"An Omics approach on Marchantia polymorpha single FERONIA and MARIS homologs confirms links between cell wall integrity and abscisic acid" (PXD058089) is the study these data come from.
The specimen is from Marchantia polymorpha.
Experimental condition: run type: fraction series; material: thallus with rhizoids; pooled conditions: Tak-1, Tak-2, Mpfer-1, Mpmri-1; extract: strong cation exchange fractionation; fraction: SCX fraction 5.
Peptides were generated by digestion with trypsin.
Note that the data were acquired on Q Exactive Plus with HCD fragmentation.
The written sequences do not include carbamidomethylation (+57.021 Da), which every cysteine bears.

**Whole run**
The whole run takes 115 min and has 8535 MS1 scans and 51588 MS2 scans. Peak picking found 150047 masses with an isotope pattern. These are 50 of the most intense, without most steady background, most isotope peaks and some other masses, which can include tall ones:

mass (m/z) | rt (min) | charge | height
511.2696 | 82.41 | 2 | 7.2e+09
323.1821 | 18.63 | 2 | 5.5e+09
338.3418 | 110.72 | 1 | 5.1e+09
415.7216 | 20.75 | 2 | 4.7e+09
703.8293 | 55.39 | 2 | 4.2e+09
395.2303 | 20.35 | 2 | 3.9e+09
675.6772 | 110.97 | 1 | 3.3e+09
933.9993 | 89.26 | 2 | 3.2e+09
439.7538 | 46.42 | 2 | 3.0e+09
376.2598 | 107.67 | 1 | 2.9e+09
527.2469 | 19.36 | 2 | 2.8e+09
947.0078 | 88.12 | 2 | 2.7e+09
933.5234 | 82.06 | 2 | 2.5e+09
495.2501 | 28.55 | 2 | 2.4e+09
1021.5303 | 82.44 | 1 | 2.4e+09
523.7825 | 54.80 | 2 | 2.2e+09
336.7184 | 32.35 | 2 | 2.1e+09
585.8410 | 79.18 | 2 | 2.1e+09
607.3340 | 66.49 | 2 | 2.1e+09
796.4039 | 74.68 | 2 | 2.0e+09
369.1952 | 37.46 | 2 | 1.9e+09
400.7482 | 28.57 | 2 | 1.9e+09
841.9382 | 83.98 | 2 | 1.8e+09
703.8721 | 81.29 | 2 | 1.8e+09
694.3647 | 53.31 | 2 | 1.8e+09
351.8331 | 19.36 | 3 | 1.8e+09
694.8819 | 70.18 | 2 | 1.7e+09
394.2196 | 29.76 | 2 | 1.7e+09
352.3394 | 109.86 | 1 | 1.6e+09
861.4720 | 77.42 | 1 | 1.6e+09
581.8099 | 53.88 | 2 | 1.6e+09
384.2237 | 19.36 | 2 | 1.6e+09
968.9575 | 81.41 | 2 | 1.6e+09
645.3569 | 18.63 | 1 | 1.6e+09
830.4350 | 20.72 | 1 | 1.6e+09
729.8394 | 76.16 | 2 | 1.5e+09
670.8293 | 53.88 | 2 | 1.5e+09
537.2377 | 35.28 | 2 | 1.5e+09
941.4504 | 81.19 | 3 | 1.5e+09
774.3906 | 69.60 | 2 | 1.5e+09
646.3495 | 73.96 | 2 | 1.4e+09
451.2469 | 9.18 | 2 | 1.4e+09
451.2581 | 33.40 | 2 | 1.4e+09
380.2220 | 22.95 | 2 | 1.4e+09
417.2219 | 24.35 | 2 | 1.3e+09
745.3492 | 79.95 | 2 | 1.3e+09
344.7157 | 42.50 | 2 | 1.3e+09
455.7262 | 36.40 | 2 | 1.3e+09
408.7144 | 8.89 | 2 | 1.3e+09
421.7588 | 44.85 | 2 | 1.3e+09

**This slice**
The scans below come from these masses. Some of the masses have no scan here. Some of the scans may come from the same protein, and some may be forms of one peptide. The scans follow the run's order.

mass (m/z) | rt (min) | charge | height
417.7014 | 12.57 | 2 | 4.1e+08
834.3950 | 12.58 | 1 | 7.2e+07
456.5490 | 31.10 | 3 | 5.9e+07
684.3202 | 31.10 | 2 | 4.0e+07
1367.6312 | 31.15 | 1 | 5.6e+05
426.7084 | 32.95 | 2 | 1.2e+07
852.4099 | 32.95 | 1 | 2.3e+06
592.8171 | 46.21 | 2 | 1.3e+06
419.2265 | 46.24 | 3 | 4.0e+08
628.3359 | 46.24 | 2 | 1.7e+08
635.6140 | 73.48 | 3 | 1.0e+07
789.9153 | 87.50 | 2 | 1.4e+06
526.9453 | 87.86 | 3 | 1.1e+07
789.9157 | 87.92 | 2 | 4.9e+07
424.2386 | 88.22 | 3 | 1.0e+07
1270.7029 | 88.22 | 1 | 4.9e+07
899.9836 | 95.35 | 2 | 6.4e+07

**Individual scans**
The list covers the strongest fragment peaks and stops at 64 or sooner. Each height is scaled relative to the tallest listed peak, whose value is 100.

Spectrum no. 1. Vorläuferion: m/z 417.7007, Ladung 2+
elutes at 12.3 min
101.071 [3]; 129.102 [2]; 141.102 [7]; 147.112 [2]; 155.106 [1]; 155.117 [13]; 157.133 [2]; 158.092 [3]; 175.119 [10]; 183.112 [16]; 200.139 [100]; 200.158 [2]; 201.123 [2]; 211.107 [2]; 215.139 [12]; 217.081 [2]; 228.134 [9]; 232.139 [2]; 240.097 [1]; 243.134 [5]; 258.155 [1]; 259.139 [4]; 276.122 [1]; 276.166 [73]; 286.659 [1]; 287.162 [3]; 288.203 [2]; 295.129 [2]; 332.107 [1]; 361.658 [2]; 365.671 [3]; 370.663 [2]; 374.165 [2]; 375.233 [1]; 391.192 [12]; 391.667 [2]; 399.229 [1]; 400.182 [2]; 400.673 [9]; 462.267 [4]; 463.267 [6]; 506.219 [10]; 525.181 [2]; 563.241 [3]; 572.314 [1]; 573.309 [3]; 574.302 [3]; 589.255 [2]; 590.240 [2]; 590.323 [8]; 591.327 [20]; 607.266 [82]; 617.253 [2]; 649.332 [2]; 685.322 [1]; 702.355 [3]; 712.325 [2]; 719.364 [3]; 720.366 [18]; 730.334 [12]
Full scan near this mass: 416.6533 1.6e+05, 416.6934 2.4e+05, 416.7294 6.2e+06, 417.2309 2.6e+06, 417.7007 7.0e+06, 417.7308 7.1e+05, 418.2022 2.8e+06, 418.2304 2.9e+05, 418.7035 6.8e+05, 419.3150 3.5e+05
Call: NITDDTR - 99%
Source protein: Phosphoglycerate kinase (AXG93_1543s1030, A0A176VXE6)
Annotation:
- 158.09: y1-NH3
- 175.12: y1
- 200.14: a2
- 211.11: b2-NH3
- 215.14: internal-IT
- 217.08: internal-TD
- 228.13: b2
- 258.16: y2-H2O
- 259.14: y2-NH3
- 276.17: y2
- 295.13: y5-H2O++
- 332.11: internal-TDD
- 374.17: y3-NH3
- 391.19: y3
- 506.22: y4
- 589.26: y5-H2O
- 590.24: y5-NH3
- 607.27: y5

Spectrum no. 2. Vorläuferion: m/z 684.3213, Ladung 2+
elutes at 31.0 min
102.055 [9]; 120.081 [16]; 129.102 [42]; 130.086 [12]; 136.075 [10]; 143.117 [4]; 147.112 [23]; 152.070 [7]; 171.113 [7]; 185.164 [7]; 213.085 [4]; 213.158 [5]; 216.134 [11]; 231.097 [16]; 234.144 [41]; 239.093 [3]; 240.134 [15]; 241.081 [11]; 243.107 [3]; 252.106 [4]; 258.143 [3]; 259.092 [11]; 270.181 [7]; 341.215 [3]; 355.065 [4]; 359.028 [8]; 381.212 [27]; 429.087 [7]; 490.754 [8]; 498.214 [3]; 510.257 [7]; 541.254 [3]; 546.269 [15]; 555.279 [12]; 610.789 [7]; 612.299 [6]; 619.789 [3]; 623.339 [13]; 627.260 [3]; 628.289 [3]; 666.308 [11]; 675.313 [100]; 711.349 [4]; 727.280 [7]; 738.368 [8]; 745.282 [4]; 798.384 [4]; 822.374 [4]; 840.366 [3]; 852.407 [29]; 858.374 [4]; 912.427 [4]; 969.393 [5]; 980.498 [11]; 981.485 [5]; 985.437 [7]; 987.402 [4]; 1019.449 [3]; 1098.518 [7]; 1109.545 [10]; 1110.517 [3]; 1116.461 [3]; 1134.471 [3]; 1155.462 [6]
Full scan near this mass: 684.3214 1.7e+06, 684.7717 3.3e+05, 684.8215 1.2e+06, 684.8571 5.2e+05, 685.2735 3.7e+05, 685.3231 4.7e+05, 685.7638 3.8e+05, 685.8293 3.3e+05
Call: EEEKNDLEFSK - 99%
Source protein: Phosphoglycerate kinase (AXG93_1543s1030, A0A176VXE6)
Annotation:
- 102.06: a1
- 120.08: F immonium
- 129.10: y1-H2O
- 130.09: y1-NH3
- 147.11: y1
- 216.13: y2-H2O
- 231.10: a2
- 234.14: y2
- 240.13: internal-EK-H2O
- 241.08: b2-H2O
- 258.14: internal-EK
- 259.09: b2
- 381.21: y3
- 490.75: y8++
- 498.21: b4-H2O
- 510.26: y4
- 546.27: y9-H2O++
- 555.28: y9++
- 610.79: y10-H2O++
- 623.34: y5
- 675.31: precursor-H2O++
- 727.28: b6-H2O
- 738.37: y6
- 840.37: b7-H2O
- 852.41: y7
- 858.37: b7
- 980.50: y8
- 1109.55: y9

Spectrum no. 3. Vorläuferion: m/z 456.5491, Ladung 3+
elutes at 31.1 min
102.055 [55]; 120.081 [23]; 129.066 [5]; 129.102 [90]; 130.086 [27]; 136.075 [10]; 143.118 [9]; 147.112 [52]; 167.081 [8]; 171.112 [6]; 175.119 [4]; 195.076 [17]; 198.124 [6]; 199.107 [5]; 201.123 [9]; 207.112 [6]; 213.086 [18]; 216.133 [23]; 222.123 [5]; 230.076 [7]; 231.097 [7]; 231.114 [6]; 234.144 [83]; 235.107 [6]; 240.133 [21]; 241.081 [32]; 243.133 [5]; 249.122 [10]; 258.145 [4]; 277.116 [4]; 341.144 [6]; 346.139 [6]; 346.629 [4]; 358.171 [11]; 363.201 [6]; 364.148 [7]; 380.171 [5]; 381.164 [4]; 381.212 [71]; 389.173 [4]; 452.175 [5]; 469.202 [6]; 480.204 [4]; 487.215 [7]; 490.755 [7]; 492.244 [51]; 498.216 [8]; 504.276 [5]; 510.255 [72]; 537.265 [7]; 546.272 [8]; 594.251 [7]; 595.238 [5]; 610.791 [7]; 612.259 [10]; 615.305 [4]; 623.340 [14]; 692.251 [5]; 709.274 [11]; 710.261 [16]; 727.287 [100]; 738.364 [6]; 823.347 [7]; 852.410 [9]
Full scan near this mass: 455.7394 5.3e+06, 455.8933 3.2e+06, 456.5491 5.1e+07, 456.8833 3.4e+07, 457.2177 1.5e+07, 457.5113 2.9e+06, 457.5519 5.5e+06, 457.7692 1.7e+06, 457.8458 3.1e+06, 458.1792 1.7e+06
The same neutral mass as scan 2, at another charge and at about the same time. Recurring here: scan 2's y1, y2, y3, y4, y5, y6, y7 and y8++.
Call: EEEKNDLEFSK - 99%
Source protein: Phosphoglycerate kinase (AXG93_1543s1030, A0A176VXE6)
Annotation:
- 102.06: a1
- 120.08: F immonium
- 129.10: y1-H2O
- 130.09: y1-NH3
- 147.11: y1
- 207.11: internal-FS-CO
- 216.13: y2-H2O
- 230.08: internal-ND
- 231.10: a2
- 234.14: y2
- 235.11: internal-FS
- 240.13: internal-EK-H2O
- 241.08: b2-H2O
- 243.13: internal-LE
- 249.12: internal-EF-CO
- 258.15: internal-EK
- 277.12: internal-EF
- 358.17: internal-KND
- 363.20: y3-H2O
- 364.15: b6-H2O++
- 381.21: y3
- 487.22: internal-EKND
- 490.76: y8++
- 492.24: y4-H2O
- 498.22: b4-H2O
- 510.26: y4
- 546.27: y9-H2O++
- 610.79: y10-H2O++
- 612.26: b5-H2O
- 623.34: y5
- 727.29: b6-H2O
- 738.36: y6
- 852.41: y7

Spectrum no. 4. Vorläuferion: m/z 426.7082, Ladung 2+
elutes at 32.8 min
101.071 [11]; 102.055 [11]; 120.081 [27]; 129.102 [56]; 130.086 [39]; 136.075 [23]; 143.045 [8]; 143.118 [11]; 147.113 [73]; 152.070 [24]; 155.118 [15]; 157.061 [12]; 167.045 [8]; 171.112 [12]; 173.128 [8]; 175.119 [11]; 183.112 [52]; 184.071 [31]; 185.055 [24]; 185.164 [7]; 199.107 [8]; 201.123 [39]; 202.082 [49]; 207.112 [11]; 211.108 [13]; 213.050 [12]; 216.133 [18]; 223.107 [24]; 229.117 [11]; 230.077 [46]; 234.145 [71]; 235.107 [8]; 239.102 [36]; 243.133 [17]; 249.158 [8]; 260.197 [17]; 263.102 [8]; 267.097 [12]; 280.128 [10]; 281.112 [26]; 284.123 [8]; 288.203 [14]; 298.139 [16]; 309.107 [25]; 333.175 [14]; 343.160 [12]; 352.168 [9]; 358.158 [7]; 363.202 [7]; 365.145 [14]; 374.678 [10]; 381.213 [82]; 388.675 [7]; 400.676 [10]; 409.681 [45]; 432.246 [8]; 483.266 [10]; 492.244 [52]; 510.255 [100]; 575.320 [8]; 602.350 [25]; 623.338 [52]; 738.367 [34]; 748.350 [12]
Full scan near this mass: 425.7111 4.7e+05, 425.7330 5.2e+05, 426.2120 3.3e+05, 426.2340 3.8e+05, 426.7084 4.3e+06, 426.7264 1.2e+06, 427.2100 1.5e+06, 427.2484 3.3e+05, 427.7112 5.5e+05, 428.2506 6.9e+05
Compared with scan 3, this peptide measures about 515.22 Da lighter. The peaks in common include that scan's y1, y2, y3, y4, y5 and y6.
Call: NDLEFSK - 99%
Source protein: Phosphoglycerate kinase (AXG93_1543s1030, A0A176VXE6)
Annotation:
- 102.06: E immonium
- 120.08: F immonium
- 129.10: y1-H2O
- 130.09: y1-NH3
- 147.11: y1
- 201.12: internal-DL-CO
- 202.08: a2
- 207.11: internal-FS-CO
- 213.05: b2-NH3
- 216.13: y2-H2O
- 229.12: internal-DL
- 230.08: b2
- 234.15: y2
- 235.11: internal-FS
- 243.13: internal-LE
- 343.16: b3
- 358.16: internal-DLE
- 363.20: y3-H2O
- 381.21: y3
- 492.24: y4-H2O
- 510.26: y4
- 623.34: y5
- 738.37: y6

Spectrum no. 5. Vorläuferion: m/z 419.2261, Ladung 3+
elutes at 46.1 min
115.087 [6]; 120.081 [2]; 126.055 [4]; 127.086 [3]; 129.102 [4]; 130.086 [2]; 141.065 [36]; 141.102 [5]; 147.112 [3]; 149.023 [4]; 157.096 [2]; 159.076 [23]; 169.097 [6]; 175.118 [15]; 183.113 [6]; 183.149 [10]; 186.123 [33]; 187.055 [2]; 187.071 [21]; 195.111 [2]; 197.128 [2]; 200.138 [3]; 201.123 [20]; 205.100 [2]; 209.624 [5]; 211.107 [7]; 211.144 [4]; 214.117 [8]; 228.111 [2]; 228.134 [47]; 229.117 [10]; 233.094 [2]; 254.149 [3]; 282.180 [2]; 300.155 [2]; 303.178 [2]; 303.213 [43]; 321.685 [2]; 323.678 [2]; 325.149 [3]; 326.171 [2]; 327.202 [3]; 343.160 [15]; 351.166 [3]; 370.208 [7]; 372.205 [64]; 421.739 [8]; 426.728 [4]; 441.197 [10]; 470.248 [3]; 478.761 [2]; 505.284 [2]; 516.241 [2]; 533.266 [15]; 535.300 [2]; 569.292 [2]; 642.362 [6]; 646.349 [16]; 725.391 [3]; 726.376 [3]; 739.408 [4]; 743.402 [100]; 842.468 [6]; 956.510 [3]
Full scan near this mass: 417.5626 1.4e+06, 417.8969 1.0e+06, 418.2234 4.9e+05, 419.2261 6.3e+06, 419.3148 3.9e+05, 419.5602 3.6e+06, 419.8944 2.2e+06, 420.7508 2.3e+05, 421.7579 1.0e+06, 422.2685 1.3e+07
Call: ADLNVPLDDKR - 99%
Source protein: Phosphoglycerate kinase (AXG93_1543s1030, A0A176VXE6)
Annotation:
- 159.08: a2
- 175.12: y1
- 183.15: internal-PL-CO
- 186.12: internal-NV-CO
- 187.07: b2
- 197.13: internal-VP
- 200.14: internal-LN-CO
- 201.12: internal-DL-CO
- 209.62: y3++
- 211.14: internal-PL
- 214.12: internal-NV
- 228.13: internal-LN
- 229.12: internal-DL
- 300.16: b3
- 303.21: y2
- 323.68: y5++
- 326.17: internal-PLD
- 327.20: internal-LNV
- 343.16: internal-DLN
- 372.21: y6++
- 421.74: y7++
- 441.20: internal-PLDD
- 470.25: y8-NH3++
- 478.76: y8++
- 516.24: y4-NH3
- 533.27: y4
- 535.30: y9++
- 569.29: internal-PLDDK
- 646.35: y5
- 725.39: y6-H2O
- 726.38: y6-NH3
- 743.40: y6
- 842.47: y7
- 956.51: y8

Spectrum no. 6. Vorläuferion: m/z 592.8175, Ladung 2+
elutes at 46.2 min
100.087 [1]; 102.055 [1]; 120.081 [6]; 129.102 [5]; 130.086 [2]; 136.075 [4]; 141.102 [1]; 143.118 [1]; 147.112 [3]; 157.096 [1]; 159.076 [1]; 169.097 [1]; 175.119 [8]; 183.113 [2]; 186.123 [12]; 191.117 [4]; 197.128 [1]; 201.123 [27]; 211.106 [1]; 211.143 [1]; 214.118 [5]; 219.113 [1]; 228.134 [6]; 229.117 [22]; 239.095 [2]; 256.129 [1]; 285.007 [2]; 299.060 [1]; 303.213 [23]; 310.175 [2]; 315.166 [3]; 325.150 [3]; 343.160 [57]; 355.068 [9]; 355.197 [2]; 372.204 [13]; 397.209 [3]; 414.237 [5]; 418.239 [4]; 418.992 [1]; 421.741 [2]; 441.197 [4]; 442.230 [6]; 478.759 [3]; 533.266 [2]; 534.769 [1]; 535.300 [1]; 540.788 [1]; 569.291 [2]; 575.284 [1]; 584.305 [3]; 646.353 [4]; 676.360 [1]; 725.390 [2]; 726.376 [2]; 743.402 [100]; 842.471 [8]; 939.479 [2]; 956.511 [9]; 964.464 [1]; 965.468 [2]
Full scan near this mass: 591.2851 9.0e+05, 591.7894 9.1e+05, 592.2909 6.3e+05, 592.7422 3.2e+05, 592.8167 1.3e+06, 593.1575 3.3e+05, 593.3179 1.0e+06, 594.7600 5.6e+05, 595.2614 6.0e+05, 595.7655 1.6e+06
Relative to scan 5, this peptide measures about 71.04 Da lighter. The two peak together, so the shorter may have broken off the longer in the ion source. Recurring here: scan 5's y5, y6, y6++, y7, y7++, y8, y8++ and y9++. Moved by the same mass: scan 5's b3 to 229.12 (b2 here).
Call: DLNVPLDDKR - 99%
Source protein: Phosphoglycerate kinase (AXG93_1543s1030, A0A176VXE6)
Annotation:
- 175.12: y1
- 186.12: internal-NV-CO
- 197.13: internal-VP
- 201.12: a2
- 211.11: b2-H2O
- 211.14: internal-PL
- 214.12: internal-NV
- 228.13: internal-LN
- 229.12: b2
- 303.21: y2
- 315.17: a3
- 325.15: b3-H2O
- 343.16: b3
- 372.20: y6++
- 414.24: a4
- 418.24: y3
- 421.74: y7++
- 441.20: internal-PLDD
- 442.23: b4
- 478.76: y8++
- 533.27: y4
- 535.30: y9++
- 569.29: internal-PLDDK
- 584.31: precursor-NH3++
- 646.35: y5
- 725.39: y6-H2O
- 726.38: y6-NH3
- 743.40: y6
- 842.47: y7
- 939.48: y8-NH3
- 956.51: y8

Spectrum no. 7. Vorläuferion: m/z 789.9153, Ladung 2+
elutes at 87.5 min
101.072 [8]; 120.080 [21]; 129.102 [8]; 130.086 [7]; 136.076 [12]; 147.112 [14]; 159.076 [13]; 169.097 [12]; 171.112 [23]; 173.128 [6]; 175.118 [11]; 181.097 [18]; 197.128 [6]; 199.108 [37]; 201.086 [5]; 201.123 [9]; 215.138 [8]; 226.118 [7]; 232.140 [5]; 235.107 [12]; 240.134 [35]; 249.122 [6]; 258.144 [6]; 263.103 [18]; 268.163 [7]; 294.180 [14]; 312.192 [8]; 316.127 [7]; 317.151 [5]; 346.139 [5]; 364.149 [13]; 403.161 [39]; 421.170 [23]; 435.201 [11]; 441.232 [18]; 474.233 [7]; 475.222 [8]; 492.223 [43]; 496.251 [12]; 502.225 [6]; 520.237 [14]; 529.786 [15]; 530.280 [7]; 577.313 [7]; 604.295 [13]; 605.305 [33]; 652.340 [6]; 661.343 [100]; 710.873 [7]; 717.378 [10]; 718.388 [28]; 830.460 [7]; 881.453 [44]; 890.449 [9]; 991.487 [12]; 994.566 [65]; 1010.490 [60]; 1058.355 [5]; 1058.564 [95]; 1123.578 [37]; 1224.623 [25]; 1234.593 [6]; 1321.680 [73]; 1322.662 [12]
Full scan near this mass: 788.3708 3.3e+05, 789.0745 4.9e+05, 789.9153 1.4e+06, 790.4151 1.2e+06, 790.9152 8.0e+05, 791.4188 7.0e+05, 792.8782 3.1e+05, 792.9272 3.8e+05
Call: ASVPTIEYLLGCGAK - 99%
Source protein: Phosphoglycerate kinase (AXG93_1543s1030, A0A176VXE6)
Annotation:
- 129.10: y1-H2O
- 130.09: y1-NH3
- 136.08: Y immonium
- 147.11: y1
- 159.08: b2
- 171.11: internal-LG
- 181.10: internal-PT-H2O
- 197.13: internal-VP
- 199.11: internal-PT
- 201.12: y2-NH3
- 215.14: internal-TI
- 240.13: b3-H2O
- 258.14: b3
- 294.18: internal-PTI-H2O
- 312.19: internal-PTI
- 435.20: y4
- 441.23: y8++
- 492.22: y5
- 604.30: y11-NH3++
- 605.31: y6
- 652.34: y12-H2O++
- 661.34: y12++
- 710.87: y13++
- 717.38: internal-PTIEYL
- 718.39: y7
- 881.45: y8
- 1010.49: y9
- 1123.58: y10
- 1224.62: y11
- 1321.68: y12

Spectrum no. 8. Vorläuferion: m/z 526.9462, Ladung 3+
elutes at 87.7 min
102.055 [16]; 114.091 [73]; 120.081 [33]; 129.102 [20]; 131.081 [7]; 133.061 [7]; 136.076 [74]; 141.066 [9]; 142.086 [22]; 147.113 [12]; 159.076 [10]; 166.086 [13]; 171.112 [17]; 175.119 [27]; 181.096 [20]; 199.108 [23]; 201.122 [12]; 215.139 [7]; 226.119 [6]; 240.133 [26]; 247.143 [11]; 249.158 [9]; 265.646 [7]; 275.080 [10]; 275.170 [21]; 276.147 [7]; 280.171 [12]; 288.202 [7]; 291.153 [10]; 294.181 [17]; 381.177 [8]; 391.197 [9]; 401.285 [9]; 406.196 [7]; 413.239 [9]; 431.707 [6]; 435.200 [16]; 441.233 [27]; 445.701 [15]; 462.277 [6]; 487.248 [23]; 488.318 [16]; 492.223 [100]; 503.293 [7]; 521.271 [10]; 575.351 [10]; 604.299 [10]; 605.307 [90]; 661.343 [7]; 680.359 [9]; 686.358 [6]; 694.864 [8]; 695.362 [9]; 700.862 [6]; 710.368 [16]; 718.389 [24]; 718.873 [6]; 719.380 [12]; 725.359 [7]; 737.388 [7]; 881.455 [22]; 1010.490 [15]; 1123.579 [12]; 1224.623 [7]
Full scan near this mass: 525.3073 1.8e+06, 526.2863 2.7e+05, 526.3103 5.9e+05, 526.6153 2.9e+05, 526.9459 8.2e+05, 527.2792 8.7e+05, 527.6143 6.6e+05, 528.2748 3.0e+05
The same neutral mass as scan 7, in a different charge state and at about the same time. The peaks in common include that scan's y6, y7, y8, y8++, y9, y10, y11 and y12++.
Call: ASVPTIEYLLGCGAK - 99%
Source protein: Phosphoglycerate kinase (AXG93_1543s1030, A0A176VXE6)
Annotation:
- 102.06: E immonium
- 129.10: y1-H2O
- 131.08: a2
- 136.08: Y immonium
- 141.07: b2-H2O
- 147.11: y1
- 159.08: b2
- 171.11: internal-LG
- 181.10: internal-PT-H2O
- 199.11: internal-PT
- 201.12: y2-NH3
- 215.14: internal-TI
- 240.13: b3-H2O
- 275.08: internal-GCG
- 275.17: y3
- 406.20: internal-IEY
- 435.20: y4
- 441.23: y8++
- 492.22: y5
- 521.27: precursor-NH3+++
- 604.30: y11-NH3++
- 605.31: y6
- 661.34: y12++
- 680.36: b7-H2O
- 718.39: y7
- 881.46: y8
- 1010.49: y9
- 1123.58: y10
- 1224.62: y11

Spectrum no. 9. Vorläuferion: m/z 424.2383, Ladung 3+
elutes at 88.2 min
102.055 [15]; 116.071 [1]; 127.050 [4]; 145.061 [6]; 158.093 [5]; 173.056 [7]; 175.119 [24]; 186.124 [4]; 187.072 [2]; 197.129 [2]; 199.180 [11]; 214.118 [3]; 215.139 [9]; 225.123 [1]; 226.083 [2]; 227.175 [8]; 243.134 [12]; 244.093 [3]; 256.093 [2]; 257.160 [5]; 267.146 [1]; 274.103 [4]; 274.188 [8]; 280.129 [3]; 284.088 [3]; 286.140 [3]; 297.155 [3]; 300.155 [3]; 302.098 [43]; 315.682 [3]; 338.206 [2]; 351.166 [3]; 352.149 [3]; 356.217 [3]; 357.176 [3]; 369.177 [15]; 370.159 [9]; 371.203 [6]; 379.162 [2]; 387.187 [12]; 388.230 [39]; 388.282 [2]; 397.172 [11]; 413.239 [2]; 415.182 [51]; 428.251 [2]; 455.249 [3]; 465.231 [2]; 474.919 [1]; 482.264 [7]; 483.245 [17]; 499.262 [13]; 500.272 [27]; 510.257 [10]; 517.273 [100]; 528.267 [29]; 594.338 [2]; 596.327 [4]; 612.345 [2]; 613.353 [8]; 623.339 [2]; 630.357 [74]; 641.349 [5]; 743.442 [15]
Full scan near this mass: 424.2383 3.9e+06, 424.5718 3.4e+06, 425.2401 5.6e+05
Call: N[+0.9840]GELLLLENVR - 99%
Source protein: Phosphoglycerate kinase (AXG93_1543s1030, A0A176VXE6)
Annotation:
- 102.06: E immonium
- 145.06: a2
- 158.09: y1-NH3
- 173.06: b2
- 175.12: y1
- 186.12: internal-NV-CO
- 187.07: internal-GE
- 199.18: internal-LL-CO
- 214.12: internal-NV
- 215.14: internal-EL-CO
- 225.12: internal-EL-H2O
- 226.08: internal-EN-H2O
- 227.18: internal-LL
- 243.13: internal-EL
- 244.09: internal-EN
- 257.16: y2-NH3
- 274.10: a3
- 274.19: y2
- 284.09: b3-H2O
- 300.16: internal-GEL
- 302.10: b3
- 315.68: y5++
- 338.21: internal-ELL-H2O
- 356.22: internal-ELL
- 357.18: internal-LEN
- 371.20: y3-NH3
- 387.19: a4
- 388.23: y3
- 397.17: b4-H2O
- 413.24: internal-GELL
- 415.18: b4
- 499.26: y4-H2O
- 500.27: a5
- 510.26: b5-H2O
- 517.27: y4
- 528.27: b5
- 612.35: y5-H2O
- 613.35: a6
- 623.34: b6-H2O
- 630.36: y5
- 641.35: b6
- 743.44: y6

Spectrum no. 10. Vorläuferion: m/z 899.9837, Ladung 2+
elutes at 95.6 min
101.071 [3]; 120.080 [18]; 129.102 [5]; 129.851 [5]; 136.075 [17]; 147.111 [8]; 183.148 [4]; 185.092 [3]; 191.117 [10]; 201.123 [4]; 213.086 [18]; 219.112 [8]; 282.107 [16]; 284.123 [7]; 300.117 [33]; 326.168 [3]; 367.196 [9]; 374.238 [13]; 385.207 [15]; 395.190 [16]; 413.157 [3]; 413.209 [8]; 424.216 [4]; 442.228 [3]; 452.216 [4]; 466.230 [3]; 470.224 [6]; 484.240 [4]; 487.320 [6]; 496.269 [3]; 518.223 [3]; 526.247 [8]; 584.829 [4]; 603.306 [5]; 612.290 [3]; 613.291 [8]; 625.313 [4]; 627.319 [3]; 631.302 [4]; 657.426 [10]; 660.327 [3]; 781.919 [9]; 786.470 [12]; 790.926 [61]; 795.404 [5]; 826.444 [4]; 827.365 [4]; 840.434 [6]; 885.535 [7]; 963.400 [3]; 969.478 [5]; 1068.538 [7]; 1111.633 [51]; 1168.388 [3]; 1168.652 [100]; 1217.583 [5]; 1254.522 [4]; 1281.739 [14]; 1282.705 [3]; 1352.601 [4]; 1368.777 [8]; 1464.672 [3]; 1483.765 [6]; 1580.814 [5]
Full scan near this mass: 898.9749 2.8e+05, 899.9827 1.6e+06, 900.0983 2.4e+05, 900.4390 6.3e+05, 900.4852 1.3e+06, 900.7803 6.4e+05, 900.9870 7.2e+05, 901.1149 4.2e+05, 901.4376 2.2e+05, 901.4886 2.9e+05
Call: FAPDSIGPEVEGLIGGLK - 99%
Source protein: Phosphoglycerate kinase (AXG93_1543s1030, A0A176VXE6)
Annotation:
- 120.08: F immonium
- 129.10: y1-H2O
- 147.11: y1
- 185.09: internal-PD-CO
- 191.12: a2
- 201.12: internal-SI
- 213.09: internal-PD
- 219.11: b2
- 282.11: internal-PDS-H2O
- 284.12: internal-APD
- 300.12: internal-PDS
- 326.17: internal-PEV
- 374.24: y4
- 470.22: internal-PDSIG
- 487.32: y5
- 518.22: b5
- 584.83: y12++
- 613.29: b6-H2O
- 625.31: internal-PEVEGL
- 631.30: b6
- 657.43: y7
- 781.92: y16-H2O++
- 786.47: y8
- 790.93: y16++
- 826.44: y17++
- 885.54: y9
- 1111.63: y11
- 1168.65: y12
- 1281.74: y13
- 1368.78: y14

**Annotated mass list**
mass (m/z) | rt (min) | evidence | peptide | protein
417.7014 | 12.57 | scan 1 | NITDDTR | Phosphoglycerate kinase (A0A176VXE6)
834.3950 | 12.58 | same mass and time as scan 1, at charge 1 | NITDDTR | Phosphoglycerate kinase (A0A176VXE6)
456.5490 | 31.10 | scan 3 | EEEKNDLEFSK | Phosphoglycerate kinase (A0A176VXE6)
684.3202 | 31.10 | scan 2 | EEEKNDLEFSK | Phosphoglycerate kinase (A0A176VXE6)
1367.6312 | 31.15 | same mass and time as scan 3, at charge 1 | EEEKNDLEFSK | Phosphoglycerate kinase (A0A176VXE6)
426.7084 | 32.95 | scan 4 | NDLEFSK | Phosphoglycerate kinase (A0A176VXE6)
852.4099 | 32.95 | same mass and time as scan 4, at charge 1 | NDLEFSK | Phosphoglycerate kinase (A0A176VXE6)
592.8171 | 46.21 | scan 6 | DLNVPLDDKR | Phosphoglycerate kinase (A0A176VXE6)
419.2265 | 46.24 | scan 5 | ADLNVPLDDKR | Phosphoglycerate kinase (A0A176VXE6)
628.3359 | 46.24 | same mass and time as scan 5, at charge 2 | ADLNVPLDDKR | Phosphoglycerate kinase (A0A176VXE6)
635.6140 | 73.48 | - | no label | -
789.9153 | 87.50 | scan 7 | ASVPTIEYLLGCGAK | Phosphoglycerate kinase (A0A176VXE6)
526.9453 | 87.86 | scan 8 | ASVPTIEYLLGCGAK | Phosphoglycerate kinase (A0A176VXE6)
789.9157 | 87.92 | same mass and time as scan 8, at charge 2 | ASVPTIEYLLGCGAK | Phosphoglycerate kinase (A0A176VXE6)
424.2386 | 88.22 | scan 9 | N[+0.9840]GELLLLENVR | Phosphoglycerate kinase (A0A176VXE6)
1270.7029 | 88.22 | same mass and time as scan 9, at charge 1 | N[+0.9840]GELLLLENVR | Phosphoglycerate kinase (A0A176VXE6)
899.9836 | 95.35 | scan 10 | FAPDSIGPEVEGLIGGLK | Phosphoglycerate kinase (A0A176VXE6)

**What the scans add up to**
- Scans 1, 2, 3, 4, 5, 6, 7, 8, 9 and 10: 8 peptides of Phosphoglycerate kinase (AXG93_1543s1030, A0A176VXE6). These scans cover residues 120-137, 140-154, 191-219 and 223-233 of its 502 residues.